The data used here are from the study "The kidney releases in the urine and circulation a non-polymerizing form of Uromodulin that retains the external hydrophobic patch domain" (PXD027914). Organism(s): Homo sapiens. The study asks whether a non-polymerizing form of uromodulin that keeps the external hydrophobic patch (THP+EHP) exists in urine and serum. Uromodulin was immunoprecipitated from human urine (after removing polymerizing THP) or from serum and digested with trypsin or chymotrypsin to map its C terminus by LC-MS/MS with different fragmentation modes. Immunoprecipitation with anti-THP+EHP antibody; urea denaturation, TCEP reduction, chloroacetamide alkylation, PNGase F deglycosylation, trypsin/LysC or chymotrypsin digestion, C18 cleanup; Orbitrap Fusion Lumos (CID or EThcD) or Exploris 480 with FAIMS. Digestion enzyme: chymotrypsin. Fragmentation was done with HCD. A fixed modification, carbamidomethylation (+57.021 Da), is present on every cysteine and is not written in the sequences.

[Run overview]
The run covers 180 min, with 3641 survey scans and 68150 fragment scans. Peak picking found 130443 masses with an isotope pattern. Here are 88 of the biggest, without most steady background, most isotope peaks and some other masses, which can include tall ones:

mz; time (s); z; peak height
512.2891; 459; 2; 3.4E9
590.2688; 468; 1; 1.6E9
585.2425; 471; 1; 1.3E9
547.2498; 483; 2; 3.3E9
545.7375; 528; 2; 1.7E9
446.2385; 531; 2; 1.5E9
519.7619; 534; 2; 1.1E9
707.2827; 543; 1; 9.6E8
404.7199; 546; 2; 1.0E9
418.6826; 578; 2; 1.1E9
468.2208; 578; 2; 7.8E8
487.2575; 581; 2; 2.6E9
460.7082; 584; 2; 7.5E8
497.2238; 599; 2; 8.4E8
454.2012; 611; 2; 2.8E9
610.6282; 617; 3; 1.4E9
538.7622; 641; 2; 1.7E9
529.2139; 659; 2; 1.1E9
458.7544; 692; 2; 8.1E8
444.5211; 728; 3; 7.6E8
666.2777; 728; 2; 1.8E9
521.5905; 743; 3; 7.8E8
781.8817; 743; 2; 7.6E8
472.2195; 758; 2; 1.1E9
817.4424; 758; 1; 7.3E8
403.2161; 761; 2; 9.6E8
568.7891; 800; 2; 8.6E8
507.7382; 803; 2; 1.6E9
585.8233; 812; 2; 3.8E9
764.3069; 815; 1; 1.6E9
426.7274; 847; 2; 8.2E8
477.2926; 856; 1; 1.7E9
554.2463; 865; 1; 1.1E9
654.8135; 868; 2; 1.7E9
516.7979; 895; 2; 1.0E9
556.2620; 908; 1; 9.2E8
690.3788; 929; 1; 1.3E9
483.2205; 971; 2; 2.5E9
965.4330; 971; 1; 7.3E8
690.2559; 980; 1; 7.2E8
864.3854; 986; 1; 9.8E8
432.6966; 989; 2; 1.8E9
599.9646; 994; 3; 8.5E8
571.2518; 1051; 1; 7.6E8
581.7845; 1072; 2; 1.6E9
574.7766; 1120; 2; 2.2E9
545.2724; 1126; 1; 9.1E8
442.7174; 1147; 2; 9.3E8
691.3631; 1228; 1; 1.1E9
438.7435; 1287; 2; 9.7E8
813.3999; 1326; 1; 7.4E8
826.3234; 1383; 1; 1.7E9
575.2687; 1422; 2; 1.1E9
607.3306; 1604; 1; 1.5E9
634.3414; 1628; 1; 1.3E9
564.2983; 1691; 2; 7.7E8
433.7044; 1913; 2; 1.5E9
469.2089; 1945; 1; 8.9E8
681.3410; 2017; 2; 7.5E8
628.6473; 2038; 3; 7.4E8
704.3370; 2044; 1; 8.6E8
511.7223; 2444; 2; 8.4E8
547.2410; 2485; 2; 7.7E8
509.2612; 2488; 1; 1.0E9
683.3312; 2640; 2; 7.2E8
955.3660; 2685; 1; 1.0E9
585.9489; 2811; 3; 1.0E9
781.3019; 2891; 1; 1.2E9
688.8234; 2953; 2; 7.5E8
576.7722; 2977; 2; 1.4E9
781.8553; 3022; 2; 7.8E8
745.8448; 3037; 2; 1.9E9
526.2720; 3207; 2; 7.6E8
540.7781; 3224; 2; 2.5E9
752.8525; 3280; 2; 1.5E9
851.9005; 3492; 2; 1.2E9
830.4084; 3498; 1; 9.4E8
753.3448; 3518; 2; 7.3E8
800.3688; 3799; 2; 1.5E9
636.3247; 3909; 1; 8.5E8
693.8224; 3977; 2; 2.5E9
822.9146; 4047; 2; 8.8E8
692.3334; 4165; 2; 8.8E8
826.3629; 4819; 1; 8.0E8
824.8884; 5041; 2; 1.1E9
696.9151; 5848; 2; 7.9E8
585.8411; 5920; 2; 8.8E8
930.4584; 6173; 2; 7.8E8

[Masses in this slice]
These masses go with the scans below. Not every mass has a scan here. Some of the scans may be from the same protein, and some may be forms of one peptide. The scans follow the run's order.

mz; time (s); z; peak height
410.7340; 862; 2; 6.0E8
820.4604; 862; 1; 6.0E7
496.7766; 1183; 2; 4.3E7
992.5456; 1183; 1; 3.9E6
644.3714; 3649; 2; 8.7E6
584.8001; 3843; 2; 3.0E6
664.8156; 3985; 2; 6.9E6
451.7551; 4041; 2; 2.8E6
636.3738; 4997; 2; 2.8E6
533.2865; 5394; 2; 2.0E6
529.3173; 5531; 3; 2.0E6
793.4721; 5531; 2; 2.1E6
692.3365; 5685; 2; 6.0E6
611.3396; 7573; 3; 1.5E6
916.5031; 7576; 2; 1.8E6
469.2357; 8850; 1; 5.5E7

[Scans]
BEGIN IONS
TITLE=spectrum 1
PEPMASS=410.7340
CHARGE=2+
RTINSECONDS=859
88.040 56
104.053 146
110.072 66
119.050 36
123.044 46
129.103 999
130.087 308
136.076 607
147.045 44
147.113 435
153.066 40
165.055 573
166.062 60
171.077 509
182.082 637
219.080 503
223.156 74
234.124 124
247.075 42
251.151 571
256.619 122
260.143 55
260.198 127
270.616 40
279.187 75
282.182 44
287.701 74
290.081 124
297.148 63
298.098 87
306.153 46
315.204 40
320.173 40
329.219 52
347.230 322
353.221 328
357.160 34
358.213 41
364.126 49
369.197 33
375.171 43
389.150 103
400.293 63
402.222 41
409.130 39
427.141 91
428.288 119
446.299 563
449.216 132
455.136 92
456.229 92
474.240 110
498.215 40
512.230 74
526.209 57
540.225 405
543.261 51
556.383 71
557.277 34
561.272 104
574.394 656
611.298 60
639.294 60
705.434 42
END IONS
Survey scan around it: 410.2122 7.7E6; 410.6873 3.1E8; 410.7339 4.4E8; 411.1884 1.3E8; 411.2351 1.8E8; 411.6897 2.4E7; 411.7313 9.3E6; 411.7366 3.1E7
ID: DMKVSLK
Estimated probability: 99%
Could also be: none
Source protein: Uromodulin (UMOD, P07911)
Fragment matches: [(129.103, "y1-18"), (574.394, "y5"), (446.299, "y4"), (219.080, "a2"), (147.113, "y1"), (353.221, "y6^2"), (347.230, "y3"), (130.087, "y1-17"), (104.053, "immonium M"), (260.198, "y2"), (428.288, "y4-18"), (474.240, "b4"), (561.272, "b5"), (456.229, "b4-18"), (279.187, "y5-17^2"), (287.701, "y5^2"), (556.383, "y5-18"), (88.040, "a1"), (260.143, "int(MK)"), (329.219, "y3-18"), (543.261, "b5-18"), (375.171, "b3"), (247.075, "b2"), (705.434, "y6"), (402.222, "prec-17^2"), (315.204, "int(KVS)"), (357.160, "b3-18")]

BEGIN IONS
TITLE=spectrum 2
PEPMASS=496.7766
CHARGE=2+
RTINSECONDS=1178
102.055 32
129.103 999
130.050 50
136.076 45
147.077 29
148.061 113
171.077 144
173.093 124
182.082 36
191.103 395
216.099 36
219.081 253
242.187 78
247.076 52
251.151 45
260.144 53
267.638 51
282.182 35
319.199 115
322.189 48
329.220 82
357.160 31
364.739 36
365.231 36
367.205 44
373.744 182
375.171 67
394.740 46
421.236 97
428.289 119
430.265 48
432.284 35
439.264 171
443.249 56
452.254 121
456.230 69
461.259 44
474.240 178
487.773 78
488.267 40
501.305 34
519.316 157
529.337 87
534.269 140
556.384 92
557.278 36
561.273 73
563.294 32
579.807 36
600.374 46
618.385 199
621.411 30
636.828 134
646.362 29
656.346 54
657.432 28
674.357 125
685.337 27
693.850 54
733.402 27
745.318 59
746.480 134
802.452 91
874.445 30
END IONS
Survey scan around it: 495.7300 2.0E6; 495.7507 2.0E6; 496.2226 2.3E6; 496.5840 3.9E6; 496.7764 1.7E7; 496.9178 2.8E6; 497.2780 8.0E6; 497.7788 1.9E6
Relative to scan 1, the neutral mass is about 172.09 Da heavier. Shared peaks include that scan's b2, b3, b4 and b5. Shifted by that mass: scan 1's y1 to 319.199 (y3 here), y2 to 432.284 (y4 here), y3 to 519.316 (y5 here), y4 to 618.385 (y6 here), y5 to 746.480 (y7 here).
ID: DMKVSLKTA
Estimated probability: 99%
Could also be: none
Source protein: Uromodulin (UMOD, P07911)
Fragment matches: [(191.103, "y2"), (219.081, "a2"), (618.385, "y6"), (373.744, "y7^2"), (474.240, "b4"), (439.264, "y8^2"), (519.316, "y5"), (746.480, "y7"), (674.357, "b6"), (173.093, "y2-18"), (452.254, "b8^2"), (428.289, "int(KVSL)"), (319.199, "y3"), (802.452, "b7"), (329.220, "int(SLK)"), (242.187, "int(LK)"), (487.773, "prec-18^2"), (561.273, "b5"), (456.230, "b4-18"), (375.171, "b3"), (443.249, "b8-18^2"), (656.346, "b6-18"), (260.144, "int(MK)"), (247.076, "b2"), (430.265, "int(SLKT)"), (600.374, "y6-18"), (488.267, "prec-17^2"), (365.231, "y7-17^2"), (364.739, "y7-18^2"), (432.284, "y4"), (501.305, "y5-18"), (357.160, "b3-18"), (646.362, "a6")]

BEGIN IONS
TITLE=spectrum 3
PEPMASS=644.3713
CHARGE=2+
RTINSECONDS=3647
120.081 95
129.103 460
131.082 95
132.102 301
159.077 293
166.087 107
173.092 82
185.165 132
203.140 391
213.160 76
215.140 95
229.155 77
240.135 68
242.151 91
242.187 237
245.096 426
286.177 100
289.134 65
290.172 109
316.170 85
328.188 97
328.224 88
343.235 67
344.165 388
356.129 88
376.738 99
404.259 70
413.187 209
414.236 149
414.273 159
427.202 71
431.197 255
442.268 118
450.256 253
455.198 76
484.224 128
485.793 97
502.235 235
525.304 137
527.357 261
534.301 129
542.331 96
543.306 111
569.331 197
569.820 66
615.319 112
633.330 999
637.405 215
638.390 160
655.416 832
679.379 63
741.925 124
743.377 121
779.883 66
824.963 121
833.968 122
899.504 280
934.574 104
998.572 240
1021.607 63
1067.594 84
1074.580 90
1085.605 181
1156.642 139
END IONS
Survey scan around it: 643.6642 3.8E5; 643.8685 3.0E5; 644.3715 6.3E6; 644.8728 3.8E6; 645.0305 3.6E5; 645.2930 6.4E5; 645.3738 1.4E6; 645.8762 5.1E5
ID: LKTALQPM(ox)VSAL
Estimated probability: 99%
Could also be: none
Source protein: Uromodulin (UMOD, P07911)
Fragment matches: [(633.330, "y6"), (655.416, "b6"), (245.096, "int(PM(ox))"), (203.140, "y2"), (344.165, "int(PM(ox)V)"), (132.102, "y1"), (159.077, "int(SA)"), (899.504, "b8"), (527.357, "b5"), (431.197, "int(PM(ox)VS)"), (450.256, "b8^2"), (998.572, "b9"), (242.187, "b2"), (502.235, "int(PM(ox)VSA)"), (637.405, "b6-18"), (569.331, "y6-64"), (1085.605, "b10"), (638.390, "b6-17"), (414.273, "b4"), (414.236, "int(TALQ)"), (1156.642, "b11"), (534.301, "b10-18^2"), (743.377, "y7-18"), (615.319, "y6-18"), (543.306, "b10^2"), (290.172, "y3"), (934.574, "b9-64"), (286.177, "int(TAL)"), (376.738, "b7^2"), (131.082, "int(SA-28)"), (242.151, "int(LQ)"), (1067.594, "b10-18"), (173.092, "int(TA)"), (343.235, "b3"), (569.820, "b11-18^2"), (1021.607, "b10-64")]

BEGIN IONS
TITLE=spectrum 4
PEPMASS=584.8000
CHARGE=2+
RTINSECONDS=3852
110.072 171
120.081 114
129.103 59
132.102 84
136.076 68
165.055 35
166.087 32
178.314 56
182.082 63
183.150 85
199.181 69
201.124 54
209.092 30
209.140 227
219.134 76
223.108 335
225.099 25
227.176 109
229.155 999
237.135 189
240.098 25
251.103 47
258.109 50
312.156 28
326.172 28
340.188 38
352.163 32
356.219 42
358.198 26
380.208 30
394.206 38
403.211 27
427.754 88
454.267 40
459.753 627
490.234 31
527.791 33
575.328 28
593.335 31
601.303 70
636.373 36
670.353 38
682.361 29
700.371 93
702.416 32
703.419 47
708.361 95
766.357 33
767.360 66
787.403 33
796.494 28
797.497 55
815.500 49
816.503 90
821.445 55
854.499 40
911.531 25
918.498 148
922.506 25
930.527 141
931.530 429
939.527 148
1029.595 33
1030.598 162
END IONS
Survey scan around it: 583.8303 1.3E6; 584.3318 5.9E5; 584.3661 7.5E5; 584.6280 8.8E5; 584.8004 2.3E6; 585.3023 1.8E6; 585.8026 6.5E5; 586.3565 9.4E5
ID: SYPLDM(ox)KVSL
Estimated probability: 99%
Could also be: none
Source protein: Uromodulin (UMOD, P07911)
Fragment matches: [(459.753, "y8^2"), (223.108, "a2"), (918.498, "y8"), (708.361, "y6"), (700.371, "int(PLDM(ox)KV)"), (427.754, "y8-64^2"), (132.102, "y1"), (219.134, "y2"), (601.303, "int(PLDM(ox)K)"), (136.076, "immonium Y"), (821.445, "y7"), (201.124, "y2-18"), (251.103, "b2"), (854.499, "y8-64"), (787.403, "b7-64"), (593.335, "y5"), (490.234, "int(DM(ox)KV)"), (326.172, "int(PLD)"), (575.328, "y5-18")]

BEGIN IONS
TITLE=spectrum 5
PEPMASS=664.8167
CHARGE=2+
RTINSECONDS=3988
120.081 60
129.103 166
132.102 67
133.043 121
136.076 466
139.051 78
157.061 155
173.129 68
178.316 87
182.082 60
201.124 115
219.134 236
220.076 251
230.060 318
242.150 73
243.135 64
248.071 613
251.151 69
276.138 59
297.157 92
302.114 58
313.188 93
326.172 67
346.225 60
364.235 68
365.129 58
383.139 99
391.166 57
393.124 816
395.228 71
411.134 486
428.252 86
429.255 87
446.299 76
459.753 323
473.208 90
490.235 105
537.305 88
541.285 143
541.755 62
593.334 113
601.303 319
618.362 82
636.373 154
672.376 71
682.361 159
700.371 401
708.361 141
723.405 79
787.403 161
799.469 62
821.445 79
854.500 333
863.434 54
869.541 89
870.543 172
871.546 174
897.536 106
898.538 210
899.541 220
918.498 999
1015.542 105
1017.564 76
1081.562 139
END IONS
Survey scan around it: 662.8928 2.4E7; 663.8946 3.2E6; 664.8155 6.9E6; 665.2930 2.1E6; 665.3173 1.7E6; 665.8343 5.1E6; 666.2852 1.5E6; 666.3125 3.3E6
Against scan 4, the neutral mass is about 160.03 Da heavier. Shared peaks include that scan's y1, y2, y5, y6, y7, y8 and y8^2. Shifted by that mass: scan 4's b2 to 411.134 (b3 here).
ID: CSYPLDM(ox)KVSL
Estimated probability: 99%
Could also be: none
Source protein: Uromodulin (UMOD, P07911)
Fragment matches: [(918.498, "y8"), (393.124, "b3-18"), (248.071, "b2"), (411.134, "b3"), (136.076, "immonium Y"), (700.371, "int(PLDM(ox)KV)"), (854.500, "y8-64"), (459.753, "y8^2"), (601.303, "int(PLDM(ox)K)"), (230.060, "b2-18"), (220.076, "a2"), (219.134, "y2"), (541.285, "y9^2"), (708.361, "y6"), (1081.562, "y9"), (133.043, "a1"), (201.124, "y2-18"), (593.334, "y5"), (490.235, "int(DM(ox)KV)"), (383.139, "a3"), (473.208, "int(PLDM(ox))"), (821.445, "y7"), (446.299, "y4"), (1017.564, "y9-64"), (326.172, "int(PLD)"), (132.102, "y1"), (276.138, "int(M(ox)K)"), (391.166, "int(DM(ox)K)")]

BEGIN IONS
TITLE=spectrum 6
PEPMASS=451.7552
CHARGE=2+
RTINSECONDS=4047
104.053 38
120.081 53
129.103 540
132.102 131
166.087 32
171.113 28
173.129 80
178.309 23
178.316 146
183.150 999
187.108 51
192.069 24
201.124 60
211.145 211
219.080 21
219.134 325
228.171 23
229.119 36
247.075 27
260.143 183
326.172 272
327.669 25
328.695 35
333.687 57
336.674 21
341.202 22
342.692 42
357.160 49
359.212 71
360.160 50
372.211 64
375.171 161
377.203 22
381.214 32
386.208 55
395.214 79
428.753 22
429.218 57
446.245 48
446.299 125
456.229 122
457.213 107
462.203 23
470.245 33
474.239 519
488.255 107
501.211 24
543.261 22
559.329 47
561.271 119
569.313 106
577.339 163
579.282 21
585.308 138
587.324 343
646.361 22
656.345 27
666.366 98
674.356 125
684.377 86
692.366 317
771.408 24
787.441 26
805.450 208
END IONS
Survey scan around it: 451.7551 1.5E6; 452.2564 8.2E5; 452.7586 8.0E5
Against scan 5, the neutral mass is about 426.12 Da lighter. Recurring here: that scan's y1, y2 and y4.
ID: PLDMKVSL
Estimated probability: 99%
Could also be: none
Source protein: Uromodulin (UMOD, P07911) (or a close relative)
Fragment matches: [(183.150, "a2"), (474.239, "int(DMKV)"), (219.134, "y2"), (692.366, "y6"), (326.172, "b3"), (211.145, "b2"), (805.450, "y7"), (260.143, "int(MK)"), (577.339, "y5"), (375.171, "int(DMK)"), (585.308, "b5"), (132.102, "y1"), (446.299, "y4"), (674.356, "y6-18"), (488.255, "int(LDMK)"), (457.213, "b4"), (666.366, "b6-18"), (684.377, "b6"), (359.212, "int(MKV)"), (201.124, "y2-18"), (429.218, "a4"), (333.687, "b6-18^2"), (386.208, "b7^2"), (187.108, "int(VS)"), (360.160, "int(LDM)"), (446.245, "int(MKVS)"), (559.329, "y5-18"), (342.692, "b6^2"), (104.053, "immonium M"), (229.119, "int(LD)"), (247.075, "int(DM)"), (787.441, "y7-18"), (771.408, "b7"), (228.171, "int(KV)"), (377.203, "b7-18^2"), (219.080, "int(DM-28)")]

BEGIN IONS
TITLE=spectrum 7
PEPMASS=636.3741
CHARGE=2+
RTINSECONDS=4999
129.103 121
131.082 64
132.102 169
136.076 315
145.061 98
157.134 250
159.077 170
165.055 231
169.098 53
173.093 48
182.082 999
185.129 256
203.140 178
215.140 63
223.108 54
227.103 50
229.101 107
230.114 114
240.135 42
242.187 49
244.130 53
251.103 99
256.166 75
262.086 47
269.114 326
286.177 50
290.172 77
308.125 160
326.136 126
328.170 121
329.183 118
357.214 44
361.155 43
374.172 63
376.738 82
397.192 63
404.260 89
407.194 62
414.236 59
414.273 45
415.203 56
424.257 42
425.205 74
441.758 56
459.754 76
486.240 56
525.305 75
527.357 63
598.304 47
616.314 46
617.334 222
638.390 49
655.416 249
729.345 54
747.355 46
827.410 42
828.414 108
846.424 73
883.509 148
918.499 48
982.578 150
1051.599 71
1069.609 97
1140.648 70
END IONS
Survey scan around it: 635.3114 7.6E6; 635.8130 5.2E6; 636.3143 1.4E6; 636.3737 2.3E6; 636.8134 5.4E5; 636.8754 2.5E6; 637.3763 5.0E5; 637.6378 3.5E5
Against scan 3, the neutral mass is about 15.99 Da lighter. Recurring here: that scan's b2, b4, b5, b6, b7^2, y1, y2 and y3. Shifted by that mass: scan 3's b8 to 883.509, b9 to 982.578, b10 to 1069.609, b11 to 1140.648, y6 to 617.334.
ID: LKTALQPMVSAL
Estimated probability: 99%
Could also be: none
Source protein: Uromodulin (UMOD, P07911)
Fragment matches: [(185.129, "y2-18"), (655.416, "b6"), (617.334, "y6"), (203.140, "y2"), (132.102, "y1"), (982.578, "b9"), (883.509, "b8"), (328.170, "int(PMV)"), (1069.609, "b10"), (376.738, "b7^2"), (290.172, "y3"), (1051.599, "b10-18"), (1140.648, "b11"), (527.357, "b5"), (414.236, "int(TALQ)"), (486.240, "int(PMVSA)"), (415.203, "int(PMVS)"), (286.177, "int(TAL)"), (638.390, "b6-17"), (242.187, "b2"), (414.273, "b4")]

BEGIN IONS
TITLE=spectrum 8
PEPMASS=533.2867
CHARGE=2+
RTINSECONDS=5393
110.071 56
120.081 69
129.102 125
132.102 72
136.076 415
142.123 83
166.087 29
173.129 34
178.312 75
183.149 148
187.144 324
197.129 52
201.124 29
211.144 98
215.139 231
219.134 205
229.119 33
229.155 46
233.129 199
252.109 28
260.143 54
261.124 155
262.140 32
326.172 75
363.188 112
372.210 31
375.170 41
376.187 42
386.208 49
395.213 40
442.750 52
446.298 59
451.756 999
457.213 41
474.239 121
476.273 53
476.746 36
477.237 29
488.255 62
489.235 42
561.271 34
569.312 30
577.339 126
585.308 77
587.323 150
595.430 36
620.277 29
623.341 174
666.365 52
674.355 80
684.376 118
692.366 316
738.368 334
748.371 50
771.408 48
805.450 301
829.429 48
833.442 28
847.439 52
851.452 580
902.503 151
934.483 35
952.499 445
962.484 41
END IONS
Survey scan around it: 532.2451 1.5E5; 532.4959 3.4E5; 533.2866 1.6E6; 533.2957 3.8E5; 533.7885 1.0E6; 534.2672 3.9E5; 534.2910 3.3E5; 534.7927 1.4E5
Relative to scan 6, this peptide measures about 163.06 Da heavier. The peaks in common include that scan's y1, y2, y4, y5, y6 and y7. Shifted by that mass: scan 6's b3 to 489.235 (b4 here), b4 to 620.277 (b5 here), b5 to 748.371 (b6 here), b6 to 847.439 (b7 here).
ID: YPLDMKVSL
Estimated probability: 99%
Could also be: none
Source protein: Uromodulin (UMOD, P07911) (or a close relative)
Fragment matches: [(451.756, "y8^2"), (136.076, "immonium Y"), (692.366, "y6"), (805.450, "y7"), (215.139, "y4-17^2"), (219.134, "y2"), (233.129, "a2"), (261.124, "b2"), (902.503, "y8"), (183.149, "int(PL-28)"), (577.339, "y5"), (474.239, "int(DMKV)"), (684.376, "int(PLDMKV)"), (211.144, "int(PL)"), (674.355, "y6-18"), (585.308, "int(PLDMK)"), (326.172, "int(PLD)"), (132.102, "y1"), (488.255, "int(LDMK)"), (446.298, "y4"), (260.143, "int(MK)"), (847.439, "b7"), (442.750, "y8-18^2"), (748.371, "b6"), (829.429, "b7-18"), (489.235, "b4"), (375.170, "int(DMK)"), (457.213, "int(PLDM)"), (229.119, "int(LD)"), (620.277, "b5"), (201.124, "y2-18")]

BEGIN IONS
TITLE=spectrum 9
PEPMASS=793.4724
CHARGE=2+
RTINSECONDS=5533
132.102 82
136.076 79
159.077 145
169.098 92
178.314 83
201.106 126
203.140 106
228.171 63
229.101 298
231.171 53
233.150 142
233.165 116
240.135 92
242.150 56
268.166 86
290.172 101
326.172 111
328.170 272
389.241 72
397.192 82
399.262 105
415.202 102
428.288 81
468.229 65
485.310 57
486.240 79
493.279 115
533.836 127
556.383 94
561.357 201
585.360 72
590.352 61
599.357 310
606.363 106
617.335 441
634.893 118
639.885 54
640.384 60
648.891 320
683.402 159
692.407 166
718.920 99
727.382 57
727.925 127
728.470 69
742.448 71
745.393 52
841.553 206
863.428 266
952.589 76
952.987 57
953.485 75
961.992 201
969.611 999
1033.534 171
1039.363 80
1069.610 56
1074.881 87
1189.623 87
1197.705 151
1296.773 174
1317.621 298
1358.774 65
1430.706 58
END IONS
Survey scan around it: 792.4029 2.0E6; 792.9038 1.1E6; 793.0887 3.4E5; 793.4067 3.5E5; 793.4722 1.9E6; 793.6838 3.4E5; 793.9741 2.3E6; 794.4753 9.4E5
Against scan 7, this peptide measures about 314.20 Da heavier. The peaks in common include scan 7's y1, y2, y3 and y6. Shifted by that mass, divided by the ion's charge: scan 7's b2 to 556.383 (b5 here), b4 to 728.470 (b7 here), b5 to 841.553 (b8 here), b6 to 969.611 (b9 here), b7^2 to 533.836 (b10^2 here).
ID: KVSLKTALQPMVSAL
Estimated probability: 99%
Could also be: none
Source protein: Uromodulin (UMOD, P07911)
Fragment matches: [(969.611, "b9"), (617.335, "y6"), (648.891, "b12^2"), (599.357, "b11^2"), (229.101, "int(PM)"), (328.170, "int(PMV)"), (841.553, "b8"), (1296.773, "b12"), (692.407, "b13^2"), (683.402, "b13-18^2"), (1197.705, "b11"), (159.077, "int(SA)"), (533.836, "b10^2"), (727.925, "b14^2"), (201.106, "int(PM-28)"), (203.140, "y2"), (415.202, "int(PMVS)"), (290.172, "y3"), (718.920, "b14-18^2"), (556.383, "b5"), (132.102, "y1"), (428.288, "b4"), (486.240, "int(PMVSA)"), (952.589, "b9-17"), (389.241, "y4"), (728.470, "b7"), (1358.774, "y13"), (228.171, "b2"), (590.352, "b11-18^2"), (640.384, "b12-17^2"), (485.310, "b9^2"), (727.382, "y7-18"), (242.150, "int(LQ)"), (639.885, "b12-18^2"), (745.393, "y7")]

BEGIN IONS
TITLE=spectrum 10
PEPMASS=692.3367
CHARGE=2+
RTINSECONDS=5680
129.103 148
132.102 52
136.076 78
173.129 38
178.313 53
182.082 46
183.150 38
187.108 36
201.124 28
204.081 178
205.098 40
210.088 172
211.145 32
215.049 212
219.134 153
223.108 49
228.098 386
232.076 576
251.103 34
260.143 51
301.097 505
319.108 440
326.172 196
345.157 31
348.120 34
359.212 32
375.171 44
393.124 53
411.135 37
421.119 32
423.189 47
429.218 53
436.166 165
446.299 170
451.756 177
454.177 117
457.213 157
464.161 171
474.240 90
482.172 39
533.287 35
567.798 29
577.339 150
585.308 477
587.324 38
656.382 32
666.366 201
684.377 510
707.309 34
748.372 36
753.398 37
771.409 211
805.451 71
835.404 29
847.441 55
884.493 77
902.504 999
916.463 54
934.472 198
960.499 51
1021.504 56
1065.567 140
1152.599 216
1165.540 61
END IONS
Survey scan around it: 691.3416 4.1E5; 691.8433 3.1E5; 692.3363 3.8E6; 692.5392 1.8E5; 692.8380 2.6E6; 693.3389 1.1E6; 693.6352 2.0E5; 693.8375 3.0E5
Compared with scan 8, the neutral mass is about 318.10 Da heavier. Shared peaks include scan 8's y1, y2, y4, y5, y7, y8 and y8^2. Shifted by that mass: that scan's b7 to 1165.540 (b10 here).
ID: ACSYPLDMKVSL
Estimated probability: 99%
Could also be: none
Source protein: Uromodulin (UMOD, P07911)
Fragment matches: [(902.504, "y8"), (232.076, "b2"), (684.377, "int(PLDMKV)"), (301.097, "b3-18"), (585.308, "int(PLDMK)"), (319.108, "b3"), (1152.599, "y10"), (326.172, "int(PLD)"), (204.081, "a2"), (451.756, "y8^2"), (464.161, "b4-18"), (446.299, "y4"), (457.213, "int(PLDM)"), (219.134, "y2"), (577.339, "y5"), (1065.567, "y9"), (454.177, "a4"), (474.240, "int(DMKV)"), (136.076, "immonium Y"), (884.493, "y8-18"), (805.451, "y7"), (1165.540, "b10"), (393.124, "int(CSY-18)"), (132.102, "y1"), (260.143, "int(MK)"), (223.108, "int(SY-28)"), (375.171, "int(DMK)"), (482.172, "b4"), (183.150, "int(PL-28)"), (411.135, "int(CSY)"), (187.108, "int(VS)"), (533.287, "y9^2"), (251.103, "int(SY)"), (211.145, "int(PL)"), (359.212, "int(MKV)"), (567.798, "y10-18^2"), (201.124, "y2-18")]

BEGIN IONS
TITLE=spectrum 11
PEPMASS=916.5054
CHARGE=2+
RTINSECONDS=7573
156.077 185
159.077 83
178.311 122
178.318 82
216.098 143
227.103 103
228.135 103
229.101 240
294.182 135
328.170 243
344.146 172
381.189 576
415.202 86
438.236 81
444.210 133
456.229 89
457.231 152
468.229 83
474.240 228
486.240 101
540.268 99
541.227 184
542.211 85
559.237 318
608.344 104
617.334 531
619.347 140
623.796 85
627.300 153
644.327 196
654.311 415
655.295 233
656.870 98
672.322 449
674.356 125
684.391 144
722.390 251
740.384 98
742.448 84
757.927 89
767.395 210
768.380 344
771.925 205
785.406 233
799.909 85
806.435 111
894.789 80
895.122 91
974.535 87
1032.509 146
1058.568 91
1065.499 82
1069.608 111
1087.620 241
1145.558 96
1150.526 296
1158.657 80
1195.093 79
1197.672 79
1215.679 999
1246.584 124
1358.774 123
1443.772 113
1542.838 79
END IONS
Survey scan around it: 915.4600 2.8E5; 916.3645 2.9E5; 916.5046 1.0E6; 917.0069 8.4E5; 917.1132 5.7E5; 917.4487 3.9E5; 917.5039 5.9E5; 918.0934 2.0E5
Compared with scan 9, the neutral mass is about 246.07 Da heavier. Recurring here: that scan's y6 and y13. Moved by the same mass: scan 9's b2 to 474.240 (b4 here), b4 to 674.356 (b6 here), b7 to 974.535 (b9 here), b8 to 1087.620 (b10 here), b9 to 1215.679 (b11 here).
ID: DMKVSLKTALQPMVSAL
Estimated probability: 99%
Could also be: none
Source protein: Uromodulin (UMOD, P07911)
Fragment matches: [(1215.679, "b11"), (617.334, "y6"), (722.390, "b13^2"), (328.170, "int(PMV)"), (1087.620, "b10"), (474.240, "b4"), (771.925, "b14^2"), (674.356, "b6"), (1358.774, "y13"), (1443.772, "b13"), (806.435, "b15-18^2"), (1069.608, "b10-18"), (608.344, "b11^2"), (486.240, "int(PMVSA)"), (656.870, "b12^2"), (456.229, "b4-18"), (974.535, "b9"), (415.202, "int(PMVS)"), (1158.657, "y11"), (1197.672, "b11-18"), (1542.838, "b14")]

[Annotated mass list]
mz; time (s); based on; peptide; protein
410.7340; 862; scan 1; DMKVSLK; UMOD
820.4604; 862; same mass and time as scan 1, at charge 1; DMKVSLK; UMOD
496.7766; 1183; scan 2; DMKVSLKTA; UMOD
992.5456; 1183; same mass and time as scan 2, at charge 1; DMKVSLKTA; UMOD
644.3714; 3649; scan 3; LKTALQPM(ox)VSAL; UMOD
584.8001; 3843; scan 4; SYPLDM(ox)KVSL; UMOD
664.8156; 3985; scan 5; CSYPLDM(ox)KVSL; UMOD
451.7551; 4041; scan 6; PLDMKVSL; UMOD (or a close relative)
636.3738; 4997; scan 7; LKTALQPMVSAL; UMOD
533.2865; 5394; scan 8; YPLDMKVSL; UMOD (or a close relative)
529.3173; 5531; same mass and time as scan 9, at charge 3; KVSLKTALQPMVSAL; UMOD
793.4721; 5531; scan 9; KVSLKTALQPMVSAL; UMOD
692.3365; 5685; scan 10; ACSYPLDMKVSL; UMOD
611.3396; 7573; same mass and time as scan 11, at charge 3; DMKVSLKTALQPMVSAL; UMOD
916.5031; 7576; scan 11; DMKVSLKTALQPMVSAL; UMOD
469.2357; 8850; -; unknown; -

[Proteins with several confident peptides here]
- Scans 1, 2, 3, 4, 5, 6, 7, 8, 9, 10 and 11: 10 peptides of Uromodulin (UMOD, P07911). These scans cover residues 424-446 of its 640 residues. 2 of the peptides could also come from a close relative.